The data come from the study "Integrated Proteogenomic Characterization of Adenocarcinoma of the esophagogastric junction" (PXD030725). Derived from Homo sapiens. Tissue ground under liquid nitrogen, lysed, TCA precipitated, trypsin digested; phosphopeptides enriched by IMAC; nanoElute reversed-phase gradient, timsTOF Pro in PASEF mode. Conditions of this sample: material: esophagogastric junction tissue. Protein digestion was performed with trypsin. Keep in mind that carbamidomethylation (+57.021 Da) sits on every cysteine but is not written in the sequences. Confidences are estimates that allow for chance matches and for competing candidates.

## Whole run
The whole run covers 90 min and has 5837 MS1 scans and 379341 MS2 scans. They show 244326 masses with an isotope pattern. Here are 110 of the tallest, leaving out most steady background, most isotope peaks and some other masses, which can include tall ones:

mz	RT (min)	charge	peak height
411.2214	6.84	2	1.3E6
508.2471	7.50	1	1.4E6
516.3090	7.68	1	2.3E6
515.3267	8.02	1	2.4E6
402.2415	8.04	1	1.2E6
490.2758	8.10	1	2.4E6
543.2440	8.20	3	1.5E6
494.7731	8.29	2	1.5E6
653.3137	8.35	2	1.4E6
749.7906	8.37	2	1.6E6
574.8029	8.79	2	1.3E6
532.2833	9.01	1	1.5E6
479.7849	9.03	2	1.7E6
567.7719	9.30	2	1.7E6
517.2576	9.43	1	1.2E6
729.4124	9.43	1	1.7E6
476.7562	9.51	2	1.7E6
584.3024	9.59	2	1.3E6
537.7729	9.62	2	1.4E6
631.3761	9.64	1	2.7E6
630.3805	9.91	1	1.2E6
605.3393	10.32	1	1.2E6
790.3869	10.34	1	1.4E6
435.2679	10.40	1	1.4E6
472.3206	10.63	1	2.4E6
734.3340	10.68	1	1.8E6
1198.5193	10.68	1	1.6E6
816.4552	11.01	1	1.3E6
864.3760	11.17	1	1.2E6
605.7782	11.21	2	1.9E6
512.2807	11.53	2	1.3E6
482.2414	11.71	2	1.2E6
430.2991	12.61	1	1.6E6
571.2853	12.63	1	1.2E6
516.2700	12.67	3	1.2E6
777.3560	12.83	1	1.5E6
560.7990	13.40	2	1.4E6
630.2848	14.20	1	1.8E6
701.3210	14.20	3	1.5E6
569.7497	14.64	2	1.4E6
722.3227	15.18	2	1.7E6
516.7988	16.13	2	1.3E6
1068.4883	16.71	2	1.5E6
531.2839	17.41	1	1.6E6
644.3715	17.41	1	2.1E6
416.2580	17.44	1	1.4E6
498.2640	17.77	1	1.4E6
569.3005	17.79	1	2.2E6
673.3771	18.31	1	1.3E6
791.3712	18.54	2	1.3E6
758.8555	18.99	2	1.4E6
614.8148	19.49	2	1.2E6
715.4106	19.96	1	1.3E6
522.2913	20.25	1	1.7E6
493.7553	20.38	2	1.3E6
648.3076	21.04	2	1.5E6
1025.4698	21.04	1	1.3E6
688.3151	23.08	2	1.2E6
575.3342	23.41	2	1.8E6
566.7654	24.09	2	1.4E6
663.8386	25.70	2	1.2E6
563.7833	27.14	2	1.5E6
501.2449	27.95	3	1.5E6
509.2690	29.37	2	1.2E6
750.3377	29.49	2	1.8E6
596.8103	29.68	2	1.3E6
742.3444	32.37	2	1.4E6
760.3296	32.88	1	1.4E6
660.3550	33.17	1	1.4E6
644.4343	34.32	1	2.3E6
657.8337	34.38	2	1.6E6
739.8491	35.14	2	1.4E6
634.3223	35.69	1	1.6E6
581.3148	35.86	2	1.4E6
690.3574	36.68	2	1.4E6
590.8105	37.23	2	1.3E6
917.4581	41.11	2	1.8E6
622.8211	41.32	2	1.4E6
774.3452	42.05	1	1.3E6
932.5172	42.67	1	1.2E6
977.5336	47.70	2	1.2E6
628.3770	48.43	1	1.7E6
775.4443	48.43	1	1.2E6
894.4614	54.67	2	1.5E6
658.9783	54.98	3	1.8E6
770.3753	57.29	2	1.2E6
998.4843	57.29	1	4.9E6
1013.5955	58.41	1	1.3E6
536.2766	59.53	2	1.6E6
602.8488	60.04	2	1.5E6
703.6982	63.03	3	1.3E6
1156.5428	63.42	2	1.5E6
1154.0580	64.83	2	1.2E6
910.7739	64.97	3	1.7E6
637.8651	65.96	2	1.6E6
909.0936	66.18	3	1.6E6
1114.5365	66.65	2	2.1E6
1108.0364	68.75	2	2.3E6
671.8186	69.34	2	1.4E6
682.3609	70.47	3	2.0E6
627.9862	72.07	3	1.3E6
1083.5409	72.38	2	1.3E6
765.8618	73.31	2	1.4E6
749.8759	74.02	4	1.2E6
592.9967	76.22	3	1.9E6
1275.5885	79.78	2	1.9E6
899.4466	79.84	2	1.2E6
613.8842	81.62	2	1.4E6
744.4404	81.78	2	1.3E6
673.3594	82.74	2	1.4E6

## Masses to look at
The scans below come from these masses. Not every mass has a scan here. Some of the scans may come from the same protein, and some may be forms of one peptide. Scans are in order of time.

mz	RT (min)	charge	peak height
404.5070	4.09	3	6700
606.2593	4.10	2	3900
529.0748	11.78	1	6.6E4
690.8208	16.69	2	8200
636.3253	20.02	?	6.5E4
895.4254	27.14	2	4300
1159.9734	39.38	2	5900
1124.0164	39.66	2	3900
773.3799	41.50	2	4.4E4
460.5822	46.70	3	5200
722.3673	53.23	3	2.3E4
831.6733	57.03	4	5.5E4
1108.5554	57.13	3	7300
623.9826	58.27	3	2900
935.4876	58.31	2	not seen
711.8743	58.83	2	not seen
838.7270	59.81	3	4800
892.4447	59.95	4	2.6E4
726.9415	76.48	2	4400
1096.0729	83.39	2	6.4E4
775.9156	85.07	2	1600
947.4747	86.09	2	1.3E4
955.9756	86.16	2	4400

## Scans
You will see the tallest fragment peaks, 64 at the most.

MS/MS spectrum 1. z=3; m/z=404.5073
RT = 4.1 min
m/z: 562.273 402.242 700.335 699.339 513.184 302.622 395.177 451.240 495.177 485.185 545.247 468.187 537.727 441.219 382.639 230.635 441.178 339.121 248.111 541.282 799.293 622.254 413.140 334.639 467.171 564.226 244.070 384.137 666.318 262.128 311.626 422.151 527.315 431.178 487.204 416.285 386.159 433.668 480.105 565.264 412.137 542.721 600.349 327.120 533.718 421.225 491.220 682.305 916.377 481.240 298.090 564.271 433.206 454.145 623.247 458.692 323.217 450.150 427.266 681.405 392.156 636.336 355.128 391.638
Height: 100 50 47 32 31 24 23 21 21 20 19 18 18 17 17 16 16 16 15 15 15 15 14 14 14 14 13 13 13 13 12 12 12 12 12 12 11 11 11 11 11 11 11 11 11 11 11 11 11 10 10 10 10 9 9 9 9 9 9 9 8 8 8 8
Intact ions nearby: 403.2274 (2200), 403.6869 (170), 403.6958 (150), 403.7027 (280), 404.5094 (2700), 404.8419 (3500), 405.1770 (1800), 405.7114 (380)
Proposed peptides:
#1 HTGGCHCGAVR [firm]
Protein: Centromere protein V (CENPV, Q7Z7K6) (or a close relative)
Ions assigned: y4 at 402.24; internal-GGCH at 412.14; y8++ at 458.69; a5 at 485.19; y9++ at 487.20; b5-H2O at 495.18; b5 at 513.18; y10++ at 537.73; y5-NH3 at 545.25; y5 at 562.27; y6-NH3 at 682.31; y6 at 699.34; y8 at 916.38

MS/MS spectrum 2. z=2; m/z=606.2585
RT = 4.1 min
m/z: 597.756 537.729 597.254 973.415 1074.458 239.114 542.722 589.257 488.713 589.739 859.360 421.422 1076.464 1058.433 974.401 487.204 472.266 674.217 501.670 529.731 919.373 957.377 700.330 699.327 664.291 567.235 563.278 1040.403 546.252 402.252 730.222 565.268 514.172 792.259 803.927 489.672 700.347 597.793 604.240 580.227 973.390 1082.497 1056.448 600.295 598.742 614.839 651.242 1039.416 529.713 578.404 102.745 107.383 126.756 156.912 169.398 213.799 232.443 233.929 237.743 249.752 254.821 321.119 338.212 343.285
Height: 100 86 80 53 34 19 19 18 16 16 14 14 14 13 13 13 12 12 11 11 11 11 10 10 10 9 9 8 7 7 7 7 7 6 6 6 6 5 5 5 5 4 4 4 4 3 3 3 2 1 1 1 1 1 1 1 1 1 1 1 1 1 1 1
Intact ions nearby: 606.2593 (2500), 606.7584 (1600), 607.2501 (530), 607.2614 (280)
Same neutral mass as scan 1, in a different charge state and at about the same time. The peaks in common include scan 1's y4, y6, y9++ and y10++.
Proposed peptides:
#1 HTGGCHCGAVR [good]
Protein: Centromere protein V (CENPV, Q7Z7K6) (or a close relative)
Ions assigned: b2 at 239.11; y4 at 402.25; y9++ at 487.20; y10++ at 537.73; p-H2O++ at 597.25; p-NH3++ at 597.76; y6 at 699.33; b7-H2O at 792.26; y7 at 859.36; y9 at 973.42; y10-H2O at 1056.45; y10 at 1074.46

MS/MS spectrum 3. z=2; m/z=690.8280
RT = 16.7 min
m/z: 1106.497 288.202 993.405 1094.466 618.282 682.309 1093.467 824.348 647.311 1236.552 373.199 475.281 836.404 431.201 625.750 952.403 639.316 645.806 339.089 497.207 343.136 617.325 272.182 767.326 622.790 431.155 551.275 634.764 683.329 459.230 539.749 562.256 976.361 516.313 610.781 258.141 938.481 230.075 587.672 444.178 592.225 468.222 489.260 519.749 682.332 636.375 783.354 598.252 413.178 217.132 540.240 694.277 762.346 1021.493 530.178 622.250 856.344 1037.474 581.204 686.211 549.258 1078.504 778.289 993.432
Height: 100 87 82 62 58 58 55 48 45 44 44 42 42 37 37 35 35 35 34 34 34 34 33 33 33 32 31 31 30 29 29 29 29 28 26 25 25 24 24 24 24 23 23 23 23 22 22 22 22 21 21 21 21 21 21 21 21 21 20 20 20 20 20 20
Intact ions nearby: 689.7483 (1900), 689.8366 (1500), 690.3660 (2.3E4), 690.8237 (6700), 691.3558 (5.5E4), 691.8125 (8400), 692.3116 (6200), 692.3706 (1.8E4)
Proposed peptides: not identified

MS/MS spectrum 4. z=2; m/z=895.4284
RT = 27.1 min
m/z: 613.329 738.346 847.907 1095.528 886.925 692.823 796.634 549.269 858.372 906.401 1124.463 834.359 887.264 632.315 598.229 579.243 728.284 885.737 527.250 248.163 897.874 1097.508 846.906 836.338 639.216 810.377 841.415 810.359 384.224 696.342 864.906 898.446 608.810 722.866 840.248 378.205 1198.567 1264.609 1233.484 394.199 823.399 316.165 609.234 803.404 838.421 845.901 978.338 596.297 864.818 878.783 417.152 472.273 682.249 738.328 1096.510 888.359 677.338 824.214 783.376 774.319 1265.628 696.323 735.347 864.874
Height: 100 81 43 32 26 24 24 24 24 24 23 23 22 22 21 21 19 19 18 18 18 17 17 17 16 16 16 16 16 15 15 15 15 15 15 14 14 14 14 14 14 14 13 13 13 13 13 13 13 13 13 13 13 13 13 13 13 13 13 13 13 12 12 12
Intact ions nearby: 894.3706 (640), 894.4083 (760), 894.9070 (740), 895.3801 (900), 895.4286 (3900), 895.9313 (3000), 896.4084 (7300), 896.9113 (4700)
Proposed peptides:
#1 GLGSPDPAPCGPAPPGNTK [good]
Protein: B-cell scaffold protein with ankyrin repeats (BANK1, Q8NDB2)
Ions assigned: y2 at 248.16; b6 at 527.25; y6-NH3 at 596.30; y6 at 613.33; y13++ at 632.32; b8-H2O at 677.34; y15++ at 738.35; y17++ at 810.38; p-NH3++ at 886.93; y11 at 1095.53

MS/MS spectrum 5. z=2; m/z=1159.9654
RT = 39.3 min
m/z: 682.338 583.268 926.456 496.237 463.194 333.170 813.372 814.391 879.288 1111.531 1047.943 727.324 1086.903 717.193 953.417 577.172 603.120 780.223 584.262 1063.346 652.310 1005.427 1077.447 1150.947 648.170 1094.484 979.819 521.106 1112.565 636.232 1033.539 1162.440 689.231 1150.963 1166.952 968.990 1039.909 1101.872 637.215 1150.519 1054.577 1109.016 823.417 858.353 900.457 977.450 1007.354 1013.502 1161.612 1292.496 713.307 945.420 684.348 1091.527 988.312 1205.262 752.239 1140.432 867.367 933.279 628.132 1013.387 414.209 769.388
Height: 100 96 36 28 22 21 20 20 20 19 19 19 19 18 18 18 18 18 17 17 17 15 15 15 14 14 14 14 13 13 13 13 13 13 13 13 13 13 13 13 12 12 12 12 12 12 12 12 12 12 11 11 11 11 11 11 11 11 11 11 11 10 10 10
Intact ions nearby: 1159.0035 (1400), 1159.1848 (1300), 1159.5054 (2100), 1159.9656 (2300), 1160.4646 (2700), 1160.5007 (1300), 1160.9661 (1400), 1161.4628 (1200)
Proposed peptides:
#1 ETDCCNPEDSGQLMVSYEGK [good]
Protein: Non-lysosomal glucosylceramidase (GBA2, Q9HCG7)
Ions assigned: y3 at 333.17; y4 at 496.24; y5 at 583.27; b5-H2O at 648.17; y6 at 682.34; y13-NH3++ at 713.31; b6 at 780.22; y7 at 813.37; y8 at 926.46; b8-H2O at 988.31; y19-NH3++ at 1086.90; y10 at 1111.53; p-H2O++ at 1150.96

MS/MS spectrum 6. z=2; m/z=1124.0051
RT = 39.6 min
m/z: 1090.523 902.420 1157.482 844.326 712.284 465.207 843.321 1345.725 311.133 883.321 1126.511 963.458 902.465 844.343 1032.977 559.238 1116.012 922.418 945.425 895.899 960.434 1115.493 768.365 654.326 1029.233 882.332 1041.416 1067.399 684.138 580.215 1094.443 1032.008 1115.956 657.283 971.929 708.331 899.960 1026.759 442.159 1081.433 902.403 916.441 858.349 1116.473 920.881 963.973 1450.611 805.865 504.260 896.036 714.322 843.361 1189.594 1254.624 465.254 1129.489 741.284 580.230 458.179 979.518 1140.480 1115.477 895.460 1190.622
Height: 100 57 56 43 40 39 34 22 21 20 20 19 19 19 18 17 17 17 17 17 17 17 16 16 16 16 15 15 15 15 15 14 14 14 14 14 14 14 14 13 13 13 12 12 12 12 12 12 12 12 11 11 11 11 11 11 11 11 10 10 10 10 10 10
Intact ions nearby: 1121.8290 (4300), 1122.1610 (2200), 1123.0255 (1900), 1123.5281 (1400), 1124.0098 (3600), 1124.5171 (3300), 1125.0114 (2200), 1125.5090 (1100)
Proposed peptides:
#1 (ac)-GTQDPGNMGTGVPASEQISCAK [good]
Protein: Non-lysosomal glucosylceramidase (GBA2, Q9HCG7)
Ions assigned: b3-H2O at 311.13; y4 at 465.21; b6-H2O at 580.23; b7 at 712.28; y15++ at 768.37; b8 at 843.32; b9-H2O at 882.33; b9-NH3 at 883.32; y18++ at 902.42; y8 at 922.42; y10 at 1090.52; p-NH3++ at 1115.49; a12 at 1129.49; b12-NH3 at 1140.48; b12 at 1157.48; y11 at 1189.59

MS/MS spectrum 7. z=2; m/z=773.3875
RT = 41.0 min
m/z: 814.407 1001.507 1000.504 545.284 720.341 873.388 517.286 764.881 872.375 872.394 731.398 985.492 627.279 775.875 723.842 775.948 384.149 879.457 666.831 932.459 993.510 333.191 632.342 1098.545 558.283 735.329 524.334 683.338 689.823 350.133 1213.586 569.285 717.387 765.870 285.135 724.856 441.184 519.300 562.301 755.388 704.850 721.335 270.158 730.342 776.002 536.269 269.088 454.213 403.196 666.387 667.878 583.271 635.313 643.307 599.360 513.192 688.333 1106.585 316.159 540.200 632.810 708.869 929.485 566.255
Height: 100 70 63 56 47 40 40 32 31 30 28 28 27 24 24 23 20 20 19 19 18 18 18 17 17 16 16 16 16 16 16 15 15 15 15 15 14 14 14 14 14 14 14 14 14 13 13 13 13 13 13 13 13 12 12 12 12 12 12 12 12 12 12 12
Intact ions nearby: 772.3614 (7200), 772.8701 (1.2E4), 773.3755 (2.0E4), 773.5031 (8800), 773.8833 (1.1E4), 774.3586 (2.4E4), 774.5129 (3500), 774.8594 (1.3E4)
Proposed peptides:
#1 VNAYLIHDTADWK [firm]
Protein: Non-lysosomal glucosylceramidase (GBA2, Q9HCG7)
Ions assigned: y2-NH3 at 316.16; y2 at 333.19; y11++ at 666.83; y12++ at 723.84; y6 at 735.33; p-NH3++ at 764.88; y7 at 872.39; y8 at 985.49; b10 at 1098.55; b11 at 1213.59

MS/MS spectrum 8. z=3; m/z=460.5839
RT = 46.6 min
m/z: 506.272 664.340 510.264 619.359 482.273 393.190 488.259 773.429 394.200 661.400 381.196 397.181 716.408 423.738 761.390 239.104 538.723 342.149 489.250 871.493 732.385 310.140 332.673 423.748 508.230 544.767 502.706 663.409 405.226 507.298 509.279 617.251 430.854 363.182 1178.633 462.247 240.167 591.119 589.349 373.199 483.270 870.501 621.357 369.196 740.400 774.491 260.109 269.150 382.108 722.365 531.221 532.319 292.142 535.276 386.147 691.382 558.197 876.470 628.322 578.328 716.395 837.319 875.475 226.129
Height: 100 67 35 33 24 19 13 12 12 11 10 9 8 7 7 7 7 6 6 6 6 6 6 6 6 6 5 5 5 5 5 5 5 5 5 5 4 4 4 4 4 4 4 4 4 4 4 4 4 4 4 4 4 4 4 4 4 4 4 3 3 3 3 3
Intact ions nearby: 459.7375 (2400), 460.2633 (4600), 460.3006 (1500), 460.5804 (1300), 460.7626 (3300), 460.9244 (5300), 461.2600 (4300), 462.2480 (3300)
Proposed peptides:
#1 STAHLPGPLLSMR [firm]
Protein: Rho guanine nucleotide exchange factor 10-like protein (ARHGEF10L, Q9HCE6)
Ions assigned: b7++ at 332.67; b8++ at 381.20; y3 at 393.19; b4 at 397.18; internal-HLPG at 405.23; a5 at 482.27; y4-H2O at 488.26; y4-NH3 at 489.25; y4 at 506.27; b5 at 510.26; y5 at 619.36; b7 at 664.34; y6 at 716.41; b8 at 761.39; y7 at 773.43

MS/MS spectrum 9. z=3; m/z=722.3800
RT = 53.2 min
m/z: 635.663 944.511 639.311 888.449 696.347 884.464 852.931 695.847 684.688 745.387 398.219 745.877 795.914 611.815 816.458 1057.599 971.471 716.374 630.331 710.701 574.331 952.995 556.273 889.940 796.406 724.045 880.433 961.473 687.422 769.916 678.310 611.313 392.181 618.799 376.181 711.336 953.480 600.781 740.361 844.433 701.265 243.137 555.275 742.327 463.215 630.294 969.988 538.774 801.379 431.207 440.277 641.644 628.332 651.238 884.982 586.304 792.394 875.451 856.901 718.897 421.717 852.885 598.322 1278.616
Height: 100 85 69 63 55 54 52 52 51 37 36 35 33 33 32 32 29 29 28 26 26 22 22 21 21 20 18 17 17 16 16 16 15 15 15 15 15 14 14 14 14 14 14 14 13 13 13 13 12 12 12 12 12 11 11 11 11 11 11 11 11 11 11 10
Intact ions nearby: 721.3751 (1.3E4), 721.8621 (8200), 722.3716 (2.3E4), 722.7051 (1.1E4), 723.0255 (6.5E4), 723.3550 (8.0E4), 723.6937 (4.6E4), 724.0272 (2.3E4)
Proposed peptides:
#1 LFHTETLEHLQEINIATR [firm]
Protein: Rho guanine nucleotide exchange factor 10-like protein (ARHGEF10L, Q9HCE6)
Ions assigned: b3 at 398.22; b7++ at 421.72; y5 at 574.33; b10++ at 611.31; y16+++ at 635.66; y17+++ at 684.69; y6 at 687.42; b6-H2O at 711.34; p-H2O+++ at 716.37; y12++ at 718.90; b13++ at 796.41; y7 at 816.46; b14-H2O++ at 844.43; y15-H2O++ at 875.45; y15++ at 884.46; y8 at 944.51; y16++ at 953.00; b8-H2O at 953.48; b8 at 971.47; y9 at 1057.60

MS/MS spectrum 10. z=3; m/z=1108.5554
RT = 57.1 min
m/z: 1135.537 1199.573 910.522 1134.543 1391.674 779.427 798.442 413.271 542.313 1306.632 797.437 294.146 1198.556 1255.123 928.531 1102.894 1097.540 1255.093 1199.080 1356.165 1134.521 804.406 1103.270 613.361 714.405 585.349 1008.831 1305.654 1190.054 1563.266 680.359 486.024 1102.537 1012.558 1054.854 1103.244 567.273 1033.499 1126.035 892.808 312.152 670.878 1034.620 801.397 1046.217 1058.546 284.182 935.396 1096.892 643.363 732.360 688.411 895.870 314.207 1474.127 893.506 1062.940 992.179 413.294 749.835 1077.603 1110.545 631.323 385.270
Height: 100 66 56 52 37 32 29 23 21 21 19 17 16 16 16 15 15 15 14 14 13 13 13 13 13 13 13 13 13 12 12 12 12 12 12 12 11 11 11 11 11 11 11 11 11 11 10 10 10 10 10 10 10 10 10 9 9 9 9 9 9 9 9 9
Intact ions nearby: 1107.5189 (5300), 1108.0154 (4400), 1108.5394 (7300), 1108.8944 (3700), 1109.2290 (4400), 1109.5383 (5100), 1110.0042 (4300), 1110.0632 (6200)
Proposed peptides:
#1 VTVLEATTLQPQQSFEAHQDEAVSVTHMVK [good]
Protein: Rho guanine nucleotide exchange factor 10-like protein (ARHGEF10L, Q9HCE6)
Ions assigned: internal-TVL at 314.21; b4 at 413.27; b5 at 542.31; b6 at 613.36; b7 at 714.41; y13-NH3++ at 732.36; b8-H2O at 797.44; b9-H2O at 910.52; b9 at 928.53; y27+++ at 1008.83; p-H2O+++ at 1102.54; p-NH3+++ at 1102.89; y20-NH3++ at 1126.04; y20++ at 1134.54; y21-NH3++ at 1190.05; y21++ at 1198.56; y22++ at 1255.12; b24++ at 1305.65; y24++ at 1356.17; y25++ at 1391.67

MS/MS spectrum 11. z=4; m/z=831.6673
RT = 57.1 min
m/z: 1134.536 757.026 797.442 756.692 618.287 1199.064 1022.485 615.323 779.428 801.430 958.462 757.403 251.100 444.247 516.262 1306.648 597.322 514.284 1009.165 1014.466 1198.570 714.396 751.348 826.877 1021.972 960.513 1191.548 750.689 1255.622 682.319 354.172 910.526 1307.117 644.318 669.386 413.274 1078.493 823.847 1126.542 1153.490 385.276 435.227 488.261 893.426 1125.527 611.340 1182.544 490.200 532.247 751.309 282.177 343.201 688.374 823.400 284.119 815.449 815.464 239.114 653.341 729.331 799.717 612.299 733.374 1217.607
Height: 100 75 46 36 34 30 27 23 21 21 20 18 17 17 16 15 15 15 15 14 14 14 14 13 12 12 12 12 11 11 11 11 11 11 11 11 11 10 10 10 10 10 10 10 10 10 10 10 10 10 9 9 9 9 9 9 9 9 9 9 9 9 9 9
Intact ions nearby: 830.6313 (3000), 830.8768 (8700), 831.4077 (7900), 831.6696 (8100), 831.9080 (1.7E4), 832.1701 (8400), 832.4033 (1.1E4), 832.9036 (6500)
Same neutral mass as scan 10, at another charge and at about the same time. Recurring here: scan 10's b4, b7, y20++ and y21++.
Proposed peptides:
#1 VTVLEATTLQPQQSFEAHQDEAVSVTHMVK [good]
Protein: Rho guanine nucleotide exchange factor 10-like protein (ARHGEF10L, Q9HCE6)
Ions assigned: b3-H2O at 282.18; b4 at 413.27; internal-TTLQ at 444.25; y4 at 514.28; y5-H2O at 597.32; y5 at 615.32; b7 at 714.40; y20+++ at 756.69; y20+++ M+1 at 757.03; b8-H2O at 797.44; y7 at 801.43; b8 at 815.45; b9-H2O at 910.53; y18++ at 1021.97; y20-H2O++ at 1125.53; y20++ at 1134.54; y21++ at 1198.57; y21++ M+1 at 1199.06

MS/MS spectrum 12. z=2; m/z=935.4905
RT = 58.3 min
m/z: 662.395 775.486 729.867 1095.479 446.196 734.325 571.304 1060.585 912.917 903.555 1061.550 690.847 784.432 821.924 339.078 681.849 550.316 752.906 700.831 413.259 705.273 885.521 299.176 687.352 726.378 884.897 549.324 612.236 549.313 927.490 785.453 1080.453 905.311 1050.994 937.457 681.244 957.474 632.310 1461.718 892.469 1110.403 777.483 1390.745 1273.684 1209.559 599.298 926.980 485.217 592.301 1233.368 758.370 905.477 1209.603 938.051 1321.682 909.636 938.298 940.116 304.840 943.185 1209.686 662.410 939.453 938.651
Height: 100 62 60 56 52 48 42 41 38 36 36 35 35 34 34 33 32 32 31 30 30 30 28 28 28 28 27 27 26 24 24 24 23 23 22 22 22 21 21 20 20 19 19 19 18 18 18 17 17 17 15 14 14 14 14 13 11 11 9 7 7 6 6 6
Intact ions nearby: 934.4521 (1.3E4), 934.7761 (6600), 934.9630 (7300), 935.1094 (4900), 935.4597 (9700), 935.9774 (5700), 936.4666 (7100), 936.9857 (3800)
Proposed peptides:
#1 NLAIHLLQCSGATWASK [firm]
Protein: B-cell scaffold protein with ankyrin repeats (BANK1, Q8NDB2)
Ions assigned: b3 at 299.18; b5 at 549.31; y5 at 592.30; b6 at 662.40; b13-NH3++ at 681.85; y13++ at 729.87; b7 at 775.49; y15++ at 821.92; b8-H2O at 885.52; b8 at 903.56; p-NH3++ at 926.98; p-NH3++ M+1 at 927.49; y10 at 1095.48; y12 at 1321.68

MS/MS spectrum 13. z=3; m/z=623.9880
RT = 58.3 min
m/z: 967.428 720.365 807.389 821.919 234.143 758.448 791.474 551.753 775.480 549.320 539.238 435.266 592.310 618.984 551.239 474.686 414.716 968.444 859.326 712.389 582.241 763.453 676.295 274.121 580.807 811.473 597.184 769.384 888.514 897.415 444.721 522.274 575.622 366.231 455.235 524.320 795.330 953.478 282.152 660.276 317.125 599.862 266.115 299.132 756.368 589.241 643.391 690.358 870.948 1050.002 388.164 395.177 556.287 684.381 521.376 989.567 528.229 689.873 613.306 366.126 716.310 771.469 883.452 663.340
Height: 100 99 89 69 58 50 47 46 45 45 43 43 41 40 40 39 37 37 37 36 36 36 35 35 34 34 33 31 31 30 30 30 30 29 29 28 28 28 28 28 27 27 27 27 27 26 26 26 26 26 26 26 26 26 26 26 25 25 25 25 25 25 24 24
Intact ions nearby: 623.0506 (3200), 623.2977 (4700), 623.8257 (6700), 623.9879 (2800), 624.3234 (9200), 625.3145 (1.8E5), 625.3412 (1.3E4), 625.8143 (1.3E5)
Same neutral mass as scan 12, at another charge and at about the same time. Recurring here: that scan's b5, b7, y5 and y15++.
Proposed peptides:
#1 NLAIHLLQCSGATWASK [firm]
Protein: B-cell scaffold protein with ankyrin repeats (BANK1, Q8NDB2)
Ions assigned: y2 at 234.14; y10-H2O++ at 539.24; b5 at 549.32; y5 at 592.31; y6 at 663.34; b13++ at 690.36; y7 at 720.37; b7-NH3 at 758.45; b7 at 775.48; y8 at 807.39; y15++ at 821.92; y9 at 967.43

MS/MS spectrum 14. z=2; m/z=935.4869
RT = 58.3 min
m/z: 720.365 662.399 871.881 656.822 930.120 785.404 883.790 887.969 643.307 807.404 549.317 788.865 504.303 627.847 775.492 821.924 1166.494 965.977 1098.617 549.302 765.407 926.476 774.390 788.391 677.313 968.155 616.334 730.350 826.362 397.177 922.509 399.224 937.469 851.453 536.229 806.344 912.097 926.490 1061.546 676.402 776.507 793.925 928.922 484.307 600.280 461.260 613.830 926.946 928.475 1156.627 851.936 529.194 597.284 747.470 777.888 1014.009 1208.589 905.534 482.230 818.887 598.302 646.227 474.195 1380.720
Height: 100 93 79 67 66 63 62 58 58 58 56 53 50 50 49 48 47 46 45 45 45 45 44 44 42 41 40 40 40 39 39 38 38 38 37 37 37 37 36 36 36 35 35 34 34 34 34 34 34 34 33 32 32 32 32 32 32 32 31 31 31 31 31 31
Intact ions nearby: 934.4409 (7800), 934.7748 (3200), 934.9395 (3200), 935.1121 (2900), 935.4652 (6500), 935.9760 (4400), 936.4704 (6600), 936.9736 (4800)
The same precursor as scan 12 and at about the same time. Shared peaks include that scan's b5, b6, b7 and y15++.
Proposed peptides:
#1 NLAIHLLQCSGATWASK [good]
Protein: B-cell scaffold protein with ankyrin repeats (BANK1, Q8NDB2)
Ions assigned: b5 at 549.32; b6 at 662.40; y7 at 720.37; b14-H2O++ at 774.39; b7 at 775.49; y14-NH3++ at 777.89; y8 at 807.40; y15++ at 821.92; p-H2O++ at 926.48; y11 at 1208.59

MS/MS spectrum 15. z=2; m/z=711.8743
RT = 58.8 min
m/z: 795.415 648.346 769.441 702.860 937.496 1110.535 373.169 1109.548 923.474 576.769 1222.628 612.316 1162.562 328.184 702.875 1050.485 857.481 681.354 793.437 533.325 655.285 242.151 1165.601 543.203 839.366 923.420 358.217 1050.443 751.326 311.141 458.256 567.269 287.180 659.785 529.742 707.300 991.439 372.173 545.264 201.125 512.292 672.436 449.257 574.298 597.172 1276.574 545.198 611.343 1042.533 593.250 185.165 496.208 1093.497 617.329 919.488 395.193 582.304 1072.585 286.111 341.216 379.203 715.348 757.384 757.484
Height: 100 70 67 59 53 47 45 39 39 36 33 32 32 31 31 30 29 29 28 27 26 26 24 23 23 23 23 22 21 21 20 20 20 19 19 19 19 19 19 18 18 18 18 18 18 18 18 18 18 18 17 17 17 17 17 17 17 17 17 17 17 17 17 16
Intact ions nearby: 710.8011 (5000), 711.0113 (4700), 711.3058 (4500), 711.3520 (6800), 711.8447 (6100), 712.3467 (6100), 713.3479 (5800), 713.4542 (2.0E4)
Proposed peptides:
#1 TVIADQFTVCLR [good]
Protein: Non-lysosomal glucosylceramidase (GBA2, Q9HCG7)
Ions assigned: b2 at 201.13; y5 at 648.35; p-H2O++ at 702.88; b7-H2O at 757.38; y6 at 795.42; y7 at 923.47; y9 at 1109.55; y10 at 1222.63

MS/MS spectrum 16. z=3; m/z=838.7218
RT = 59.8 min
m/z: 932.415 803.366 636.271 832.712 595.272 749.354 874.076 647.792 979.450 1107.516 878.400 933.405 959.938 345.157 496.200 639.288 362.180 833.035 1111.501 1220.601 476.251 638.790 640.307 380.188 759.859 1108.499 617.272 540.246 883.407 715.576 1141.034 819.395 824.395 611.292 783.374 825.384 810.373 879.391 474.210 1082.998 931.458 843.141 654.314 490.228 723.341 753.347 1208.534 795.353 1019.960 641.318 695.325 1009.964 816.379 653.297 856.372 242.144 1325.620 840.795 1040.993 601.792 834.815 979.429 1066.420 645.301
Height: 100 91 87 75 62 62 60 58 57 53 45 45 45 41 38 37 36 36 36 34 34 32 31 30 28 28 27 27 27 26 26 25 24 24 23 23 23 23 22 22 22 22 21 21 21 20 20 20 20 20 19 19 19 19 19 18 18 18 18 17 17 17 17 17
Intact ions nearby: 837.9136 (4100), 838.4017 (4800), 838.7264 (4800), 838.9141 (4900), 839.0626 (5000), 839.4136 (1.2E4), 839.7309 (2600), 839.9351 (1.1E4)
Proposed peptides:
#1 HEIPYYEFQSLQTEICSQNK [firm]
Protein: B-cell scaffold protein with ankyrin repeats (BANK1, Q8NDB2)
Ions assigned: b3-H2O at 362.18; b3 at 380.19; y4 at 476.25; y8++ at 490.23; b8++ at 540.25; b9-H2O++ at 595.27; y10-H2O++ at 601.79; y5 at 636.27; b10-H2O++ at 638.79; b10-NH3++ at 639.29; b5 at 640.31; y11-H2O++ at 645.30; b10++ at 647.79; y11++ at 654.31; b11-H2O++ at 695.33; y6 at 749.35; b12-NH3++ at 759.86; y13-NH3++ at 783.37; b6 at 803.37; b13-NH3++ at 810.37; p-H2O+++ at 832.71; p-NH3+++ at 833.04; y7 at 878.40; b14++ at 883.41; b7 at 932.42; y8 at 979.45; b16++ at 1019.96; y9 at 1107.52; y10 at 1220.60

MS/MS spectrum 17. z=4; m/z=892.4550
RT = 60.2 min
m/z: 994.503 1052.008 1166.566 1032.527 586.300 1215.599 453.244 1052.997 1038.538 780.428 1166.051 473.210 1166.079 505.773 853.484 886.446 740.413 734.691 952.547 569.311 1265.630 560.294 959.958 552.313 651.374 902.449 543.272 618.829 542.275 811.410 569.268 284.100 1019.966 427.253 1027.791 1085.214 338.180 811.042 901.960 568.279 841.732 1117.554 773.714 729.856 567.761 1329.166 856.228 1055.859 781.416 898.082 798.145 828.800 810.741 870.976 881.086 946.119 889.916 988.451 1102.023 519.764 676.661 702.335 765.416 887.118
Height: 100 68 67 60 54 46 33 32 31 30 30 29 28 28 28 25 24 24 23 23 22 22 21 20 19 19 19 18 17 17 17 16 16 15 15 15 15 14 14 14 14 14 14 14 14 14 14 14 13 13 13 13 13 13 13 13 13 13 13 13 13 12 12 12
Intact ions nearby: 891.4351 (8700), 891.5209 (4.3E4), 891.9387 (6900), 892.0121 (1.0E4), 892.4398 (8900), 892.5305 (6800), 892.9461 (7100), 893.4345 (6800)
Proposed peptides:
#1 WNTALPQVQVVEVGQDGGTYDKDNVLIQHSGAK [good]
Protein: Rho guanine nucleotide exchange factor 10-like protein (ARHGEF10L, Q9HCE6)
Ions assigned: b2-NH3 at 284.10; y8++ at 427.25; internal-PQVQ at 453.24; b4 at 473.21; internal-PQVQV at 552.31; b5-H2O at 568.28; b5-NH3 at 569.27; b5 at 586.30; y21+++ at 734.69; y7 at 740.41; y23+++ at 810.74; b7 at 811.41; y8 at 853.48; y25+++ at 886.45; y17++ at 901.96; y9 at 952.55; y28+++ at 994.50; b9 at 1038.54; y20++ at 1052.01; y30+++ at 1055.86; y22++ at 1166.05; y23++ at 1215.60; y25++ at 1329.17

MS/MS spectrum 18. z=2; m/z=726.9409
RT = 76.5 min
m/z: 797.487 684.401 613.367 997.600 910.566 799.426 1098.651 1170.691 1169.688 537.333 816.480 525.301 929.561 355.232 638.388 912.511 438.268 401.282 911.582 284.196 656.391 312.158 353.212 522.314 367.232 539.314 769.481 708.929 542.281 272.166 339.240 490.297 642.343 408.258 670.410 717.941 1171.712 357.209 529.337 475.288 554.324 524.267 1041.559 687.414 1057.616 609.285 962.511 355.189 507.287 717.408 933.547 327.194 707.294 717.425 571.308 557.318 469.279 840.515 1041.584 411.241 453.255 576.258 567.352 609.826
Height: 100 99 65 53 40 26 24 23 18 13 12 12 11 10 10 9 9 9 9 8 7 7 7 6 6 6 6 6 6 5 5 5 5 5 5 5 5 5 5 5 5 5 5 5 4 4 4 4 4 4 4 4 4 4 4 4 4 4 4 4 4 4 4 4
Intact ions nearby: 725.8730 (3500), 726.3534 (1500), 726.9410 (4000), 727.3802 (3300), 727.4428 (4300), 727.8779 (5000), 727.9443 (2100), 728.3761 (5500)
Proposed peptides:
#1 LAVATSILAPDILR [firm]
Protein: Rho guanine nucleotide exchange factor 10-like protein (ARHGEF10L, Q9HCE6)
Ions assigned: b3 at 284.20; b4 at 355.23; y3 at 401.28; b5-H2O at 438.27; y9-H2O++ at 490.30; b6-H2O at 525.30; y5 at 613.37; b7-H2O at 638.39; b7 at 656.39; y6 at 684.40; p-H2O++ at 717.94; b8 at 769.48; y7 at 797.49; b9 at 840.52; y8 at 910.57; y9 at 997.60; y10 at 1098.65; y11 at 1169.69; y11 M+1 at 1170.69

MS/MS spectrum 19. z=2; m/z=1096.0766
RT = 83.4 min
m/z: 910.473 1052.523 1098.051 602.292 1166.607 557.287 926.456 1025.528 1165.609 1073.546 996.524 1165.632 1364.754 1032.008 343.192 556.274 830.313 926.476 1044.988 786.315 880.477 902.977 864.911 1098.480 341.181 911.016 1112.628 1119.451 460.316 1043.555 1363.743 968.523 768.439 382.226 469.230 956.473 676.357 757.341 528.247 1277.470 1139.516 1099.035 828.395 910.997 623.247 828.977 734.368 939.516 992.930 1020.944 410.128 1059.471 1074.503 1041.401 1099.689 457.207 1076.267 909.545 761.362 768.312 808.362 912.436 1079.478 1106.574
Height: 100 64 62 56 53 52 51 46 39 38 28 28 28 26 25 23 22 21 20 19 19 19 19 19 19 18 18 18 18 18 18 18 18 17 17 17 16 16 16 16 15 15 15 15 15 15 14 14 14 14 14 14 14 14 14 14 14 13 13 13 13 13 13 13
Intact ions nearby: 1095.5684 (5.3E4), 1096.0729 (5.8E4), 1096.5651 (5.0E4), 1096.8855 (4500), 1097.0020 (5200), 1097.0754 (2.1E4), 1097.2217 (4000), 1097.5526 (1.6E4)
Proposed peptides: unassigned
Seems to contain ions of: AEGIPVEMVVIGDDSAFTVLK, charge 2, m/z 1095.57; its peaks: y4 at 460.32; y8 at 880.48; b10 at 1025.53; y10 at 1052.52; y11 at 1165.61; y13 at 1363.74

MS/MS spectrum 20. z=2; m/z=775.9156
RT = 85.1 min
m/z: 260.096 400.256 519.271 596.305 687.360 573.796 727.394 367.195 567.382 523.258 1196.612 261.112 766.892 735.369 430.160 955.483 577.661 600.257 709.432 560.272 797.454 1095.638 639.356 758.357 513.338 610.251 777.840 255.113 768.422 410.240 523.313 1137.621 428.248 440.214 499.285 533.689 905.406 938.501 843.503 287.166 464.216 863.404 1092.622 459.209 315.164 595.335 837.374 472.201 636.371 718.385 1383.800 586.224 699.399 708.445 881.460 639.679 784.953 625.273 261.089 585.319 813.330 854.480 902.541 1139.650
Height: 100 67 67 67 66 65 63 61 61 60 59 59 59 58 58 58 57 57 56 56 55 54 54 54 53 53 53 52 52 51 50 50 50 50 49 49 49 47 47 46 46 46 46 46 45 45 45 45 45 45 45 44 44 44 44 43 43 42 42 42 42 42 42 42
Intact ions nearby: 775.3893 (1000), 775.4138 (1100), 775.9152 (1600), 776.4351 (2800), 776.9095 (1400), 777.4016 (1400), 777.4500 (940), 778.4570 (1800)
Proposed peptides:
#1 SIEELDGVLTSIFK [speculative]
Protein: B-cell scaffold protein with ankyrin repeats (BANK1, Q8NDB2), if the peptide is right
Ions assigned: b4 at 459.21; y5 at 595.34; b9-H2O at 938.50; y10 at 1092.62

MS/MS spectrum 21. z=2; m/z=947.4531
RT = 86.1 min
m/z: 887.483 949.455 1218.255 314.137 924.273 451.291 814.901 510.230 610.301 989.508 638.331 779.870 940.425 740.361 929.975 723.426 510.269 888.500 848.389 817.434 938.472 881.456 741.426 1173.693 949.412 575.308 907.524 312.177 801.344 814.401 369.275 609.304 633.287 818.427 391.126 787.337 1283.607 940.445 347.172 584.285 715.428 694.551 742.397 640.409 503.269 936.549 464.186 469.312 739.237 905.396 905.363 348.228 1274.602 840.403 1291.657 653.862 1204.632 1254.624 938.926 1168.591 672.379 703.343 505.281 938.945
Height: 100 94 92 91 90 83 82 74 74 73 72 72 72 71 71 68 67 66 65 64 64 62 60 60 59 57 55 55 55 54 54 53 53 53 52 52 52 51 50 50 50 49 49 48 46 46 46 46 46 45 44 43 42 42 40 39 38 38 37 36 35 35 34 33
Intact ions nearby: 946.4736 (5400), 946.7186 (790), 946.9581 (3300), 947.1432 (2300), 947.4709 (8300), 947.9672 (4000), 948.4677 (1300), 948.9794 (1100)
Proposed peptides:
#1 (pyro)-QLLLCETLTETVYGDR [good]
Protein: Rho guanine nucleotide exchange factor 10-like protein (ARHGEF10L, Q9HCE6)
Ions assigned: y3 at 347.17; b4 at 451.29; y4 at 510.23; y5 at 609.30; b6 at 740.36; p-H2O++ at 938.47; p-NH3++ at 938.95; y8 at 940.45; y11 at 1283.61

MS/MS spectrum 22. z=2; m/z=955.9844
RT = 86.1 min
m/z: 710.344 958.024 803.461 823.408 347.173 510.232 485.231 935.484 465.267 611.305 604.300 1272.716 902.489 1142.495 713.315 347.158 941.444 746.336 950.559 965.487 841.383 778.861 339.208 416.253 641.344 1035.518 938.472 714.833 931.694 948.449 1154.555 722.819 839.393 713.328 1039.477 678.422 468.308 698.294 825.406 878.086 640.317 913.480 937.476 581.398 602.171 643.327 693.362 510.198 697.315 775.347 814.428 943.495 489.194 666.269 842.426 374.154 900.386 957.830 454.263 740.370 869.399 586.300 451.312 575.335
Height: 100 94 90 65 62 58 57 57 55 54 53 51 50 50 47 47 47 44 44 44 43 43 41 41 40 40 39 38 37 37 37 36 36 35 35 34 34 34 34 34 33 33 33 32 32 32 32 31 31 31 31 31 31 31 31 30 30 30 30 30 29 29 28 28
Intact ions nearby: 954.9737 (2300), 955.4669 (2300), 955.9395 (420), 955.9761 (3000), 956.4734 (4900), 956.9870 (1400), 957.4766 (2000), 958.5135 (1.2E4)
Proposed peptides:
#1 QLLLCETLTETVYGDR [good]
Protein: Rho guanine nucleotide exchange factor 10-like protein (ARHGEF10L, Q9HCE6)
Ions assigned: y3 at 347.17; y4 at 510.23; y6 at 710.34; y12-H2O++ at 713.32; b6-NH3 at 740.37; y13++ at 778.86; y7 at 839.39; y9-H2O at 1035.52; y10 at 1154.56

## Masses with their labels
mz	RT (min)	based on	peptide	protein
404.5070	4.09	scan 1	HTGGCHCGAVR	CENPV (or a close relative)
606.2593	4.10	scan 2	HTGGCHCGAVR	CENPV (or a close relative)
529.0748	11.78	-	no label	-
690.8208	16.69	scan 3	no label	-
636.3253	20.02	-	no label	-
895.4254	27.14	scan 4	GLGSPDPAPCGPAPPGNTK	BANK1
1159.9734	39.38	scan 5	ETDCCNPEDSGQLMVSYEGK	GBA2
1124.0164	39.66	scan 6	(ac)-GTQDPGNMGTGVPASEQISCAK	GBA2
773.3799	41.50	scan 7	VNAYLIHDTADWK	GBA2
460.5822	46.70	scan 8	STAHLPGPLLSMR	ARHGEF10L
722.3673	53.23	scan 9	LFHTETLEHLQEINIATR	ARHGEF10L
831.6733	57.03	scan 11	VTVLEATTLQPQQSFEAHQDEAVSVTHMVK	ARHGEF10L
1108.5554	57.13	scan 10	VTVLEATTLQPQQSFEAHQDEAVSVTHMVK	ARHGEF10L
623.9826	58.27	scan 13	NLAIHLLQCSGATWASK	BANK1
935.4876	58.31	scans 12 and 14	NLAIHLLQCSGATWASK	BANK1
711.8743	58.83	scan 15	TVIADQFTVCLR	GBA2
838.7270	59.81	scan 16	HEIPYYEFQSLQTEICSQNK	BANK1
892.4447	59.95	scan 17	WNTALPQVQVVEVGQDGGTYDKDNVLIQHSGAK	ARHGEF10L
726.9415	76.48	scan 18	LAVATSILAPDILR	ARHGEF10L
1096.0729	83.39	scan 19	no label	-
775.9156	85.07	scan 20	SIEELDGVLTSIFK (only a guess)	BANK1, if the peptide is right
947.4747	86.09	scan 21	(pyro)-QLLLCETLTETVYGDR	ARHGEF10L
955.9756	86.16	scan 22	QLLLCETLTETVYGDR	ARHGEF10L

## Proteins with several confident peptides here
- Scans 4, 12, 13, 14 and 16: 3 peptides of B-cell scaffold protein with ankyrin repeats (BANK1, Q8NDB2). These scans cover residues 9-27, 317-336 and 357-373 of its 785 residues. Scan 20 may belong here too.
- Scans 5, 6, 7 and 15: 4 peptides of Non-lysosomal glucosylceramidase (GBA2, Q9HCG7). These scans cover residues 2-23, 56-75, 184-195 and 606-618 of its 927 residues.
- Scans 8, 9, 10, 11, 17, 18, 21 and 22: 6 peptides of Rho guanine nucleotide exchange factor 10-like protein (ARHGEF10L, Q9HCE6). These scans cover residues 536-551, 601-633, 992-1021, 1038-1055, 1119-1132 and 1179-1191 of its 1279 residues.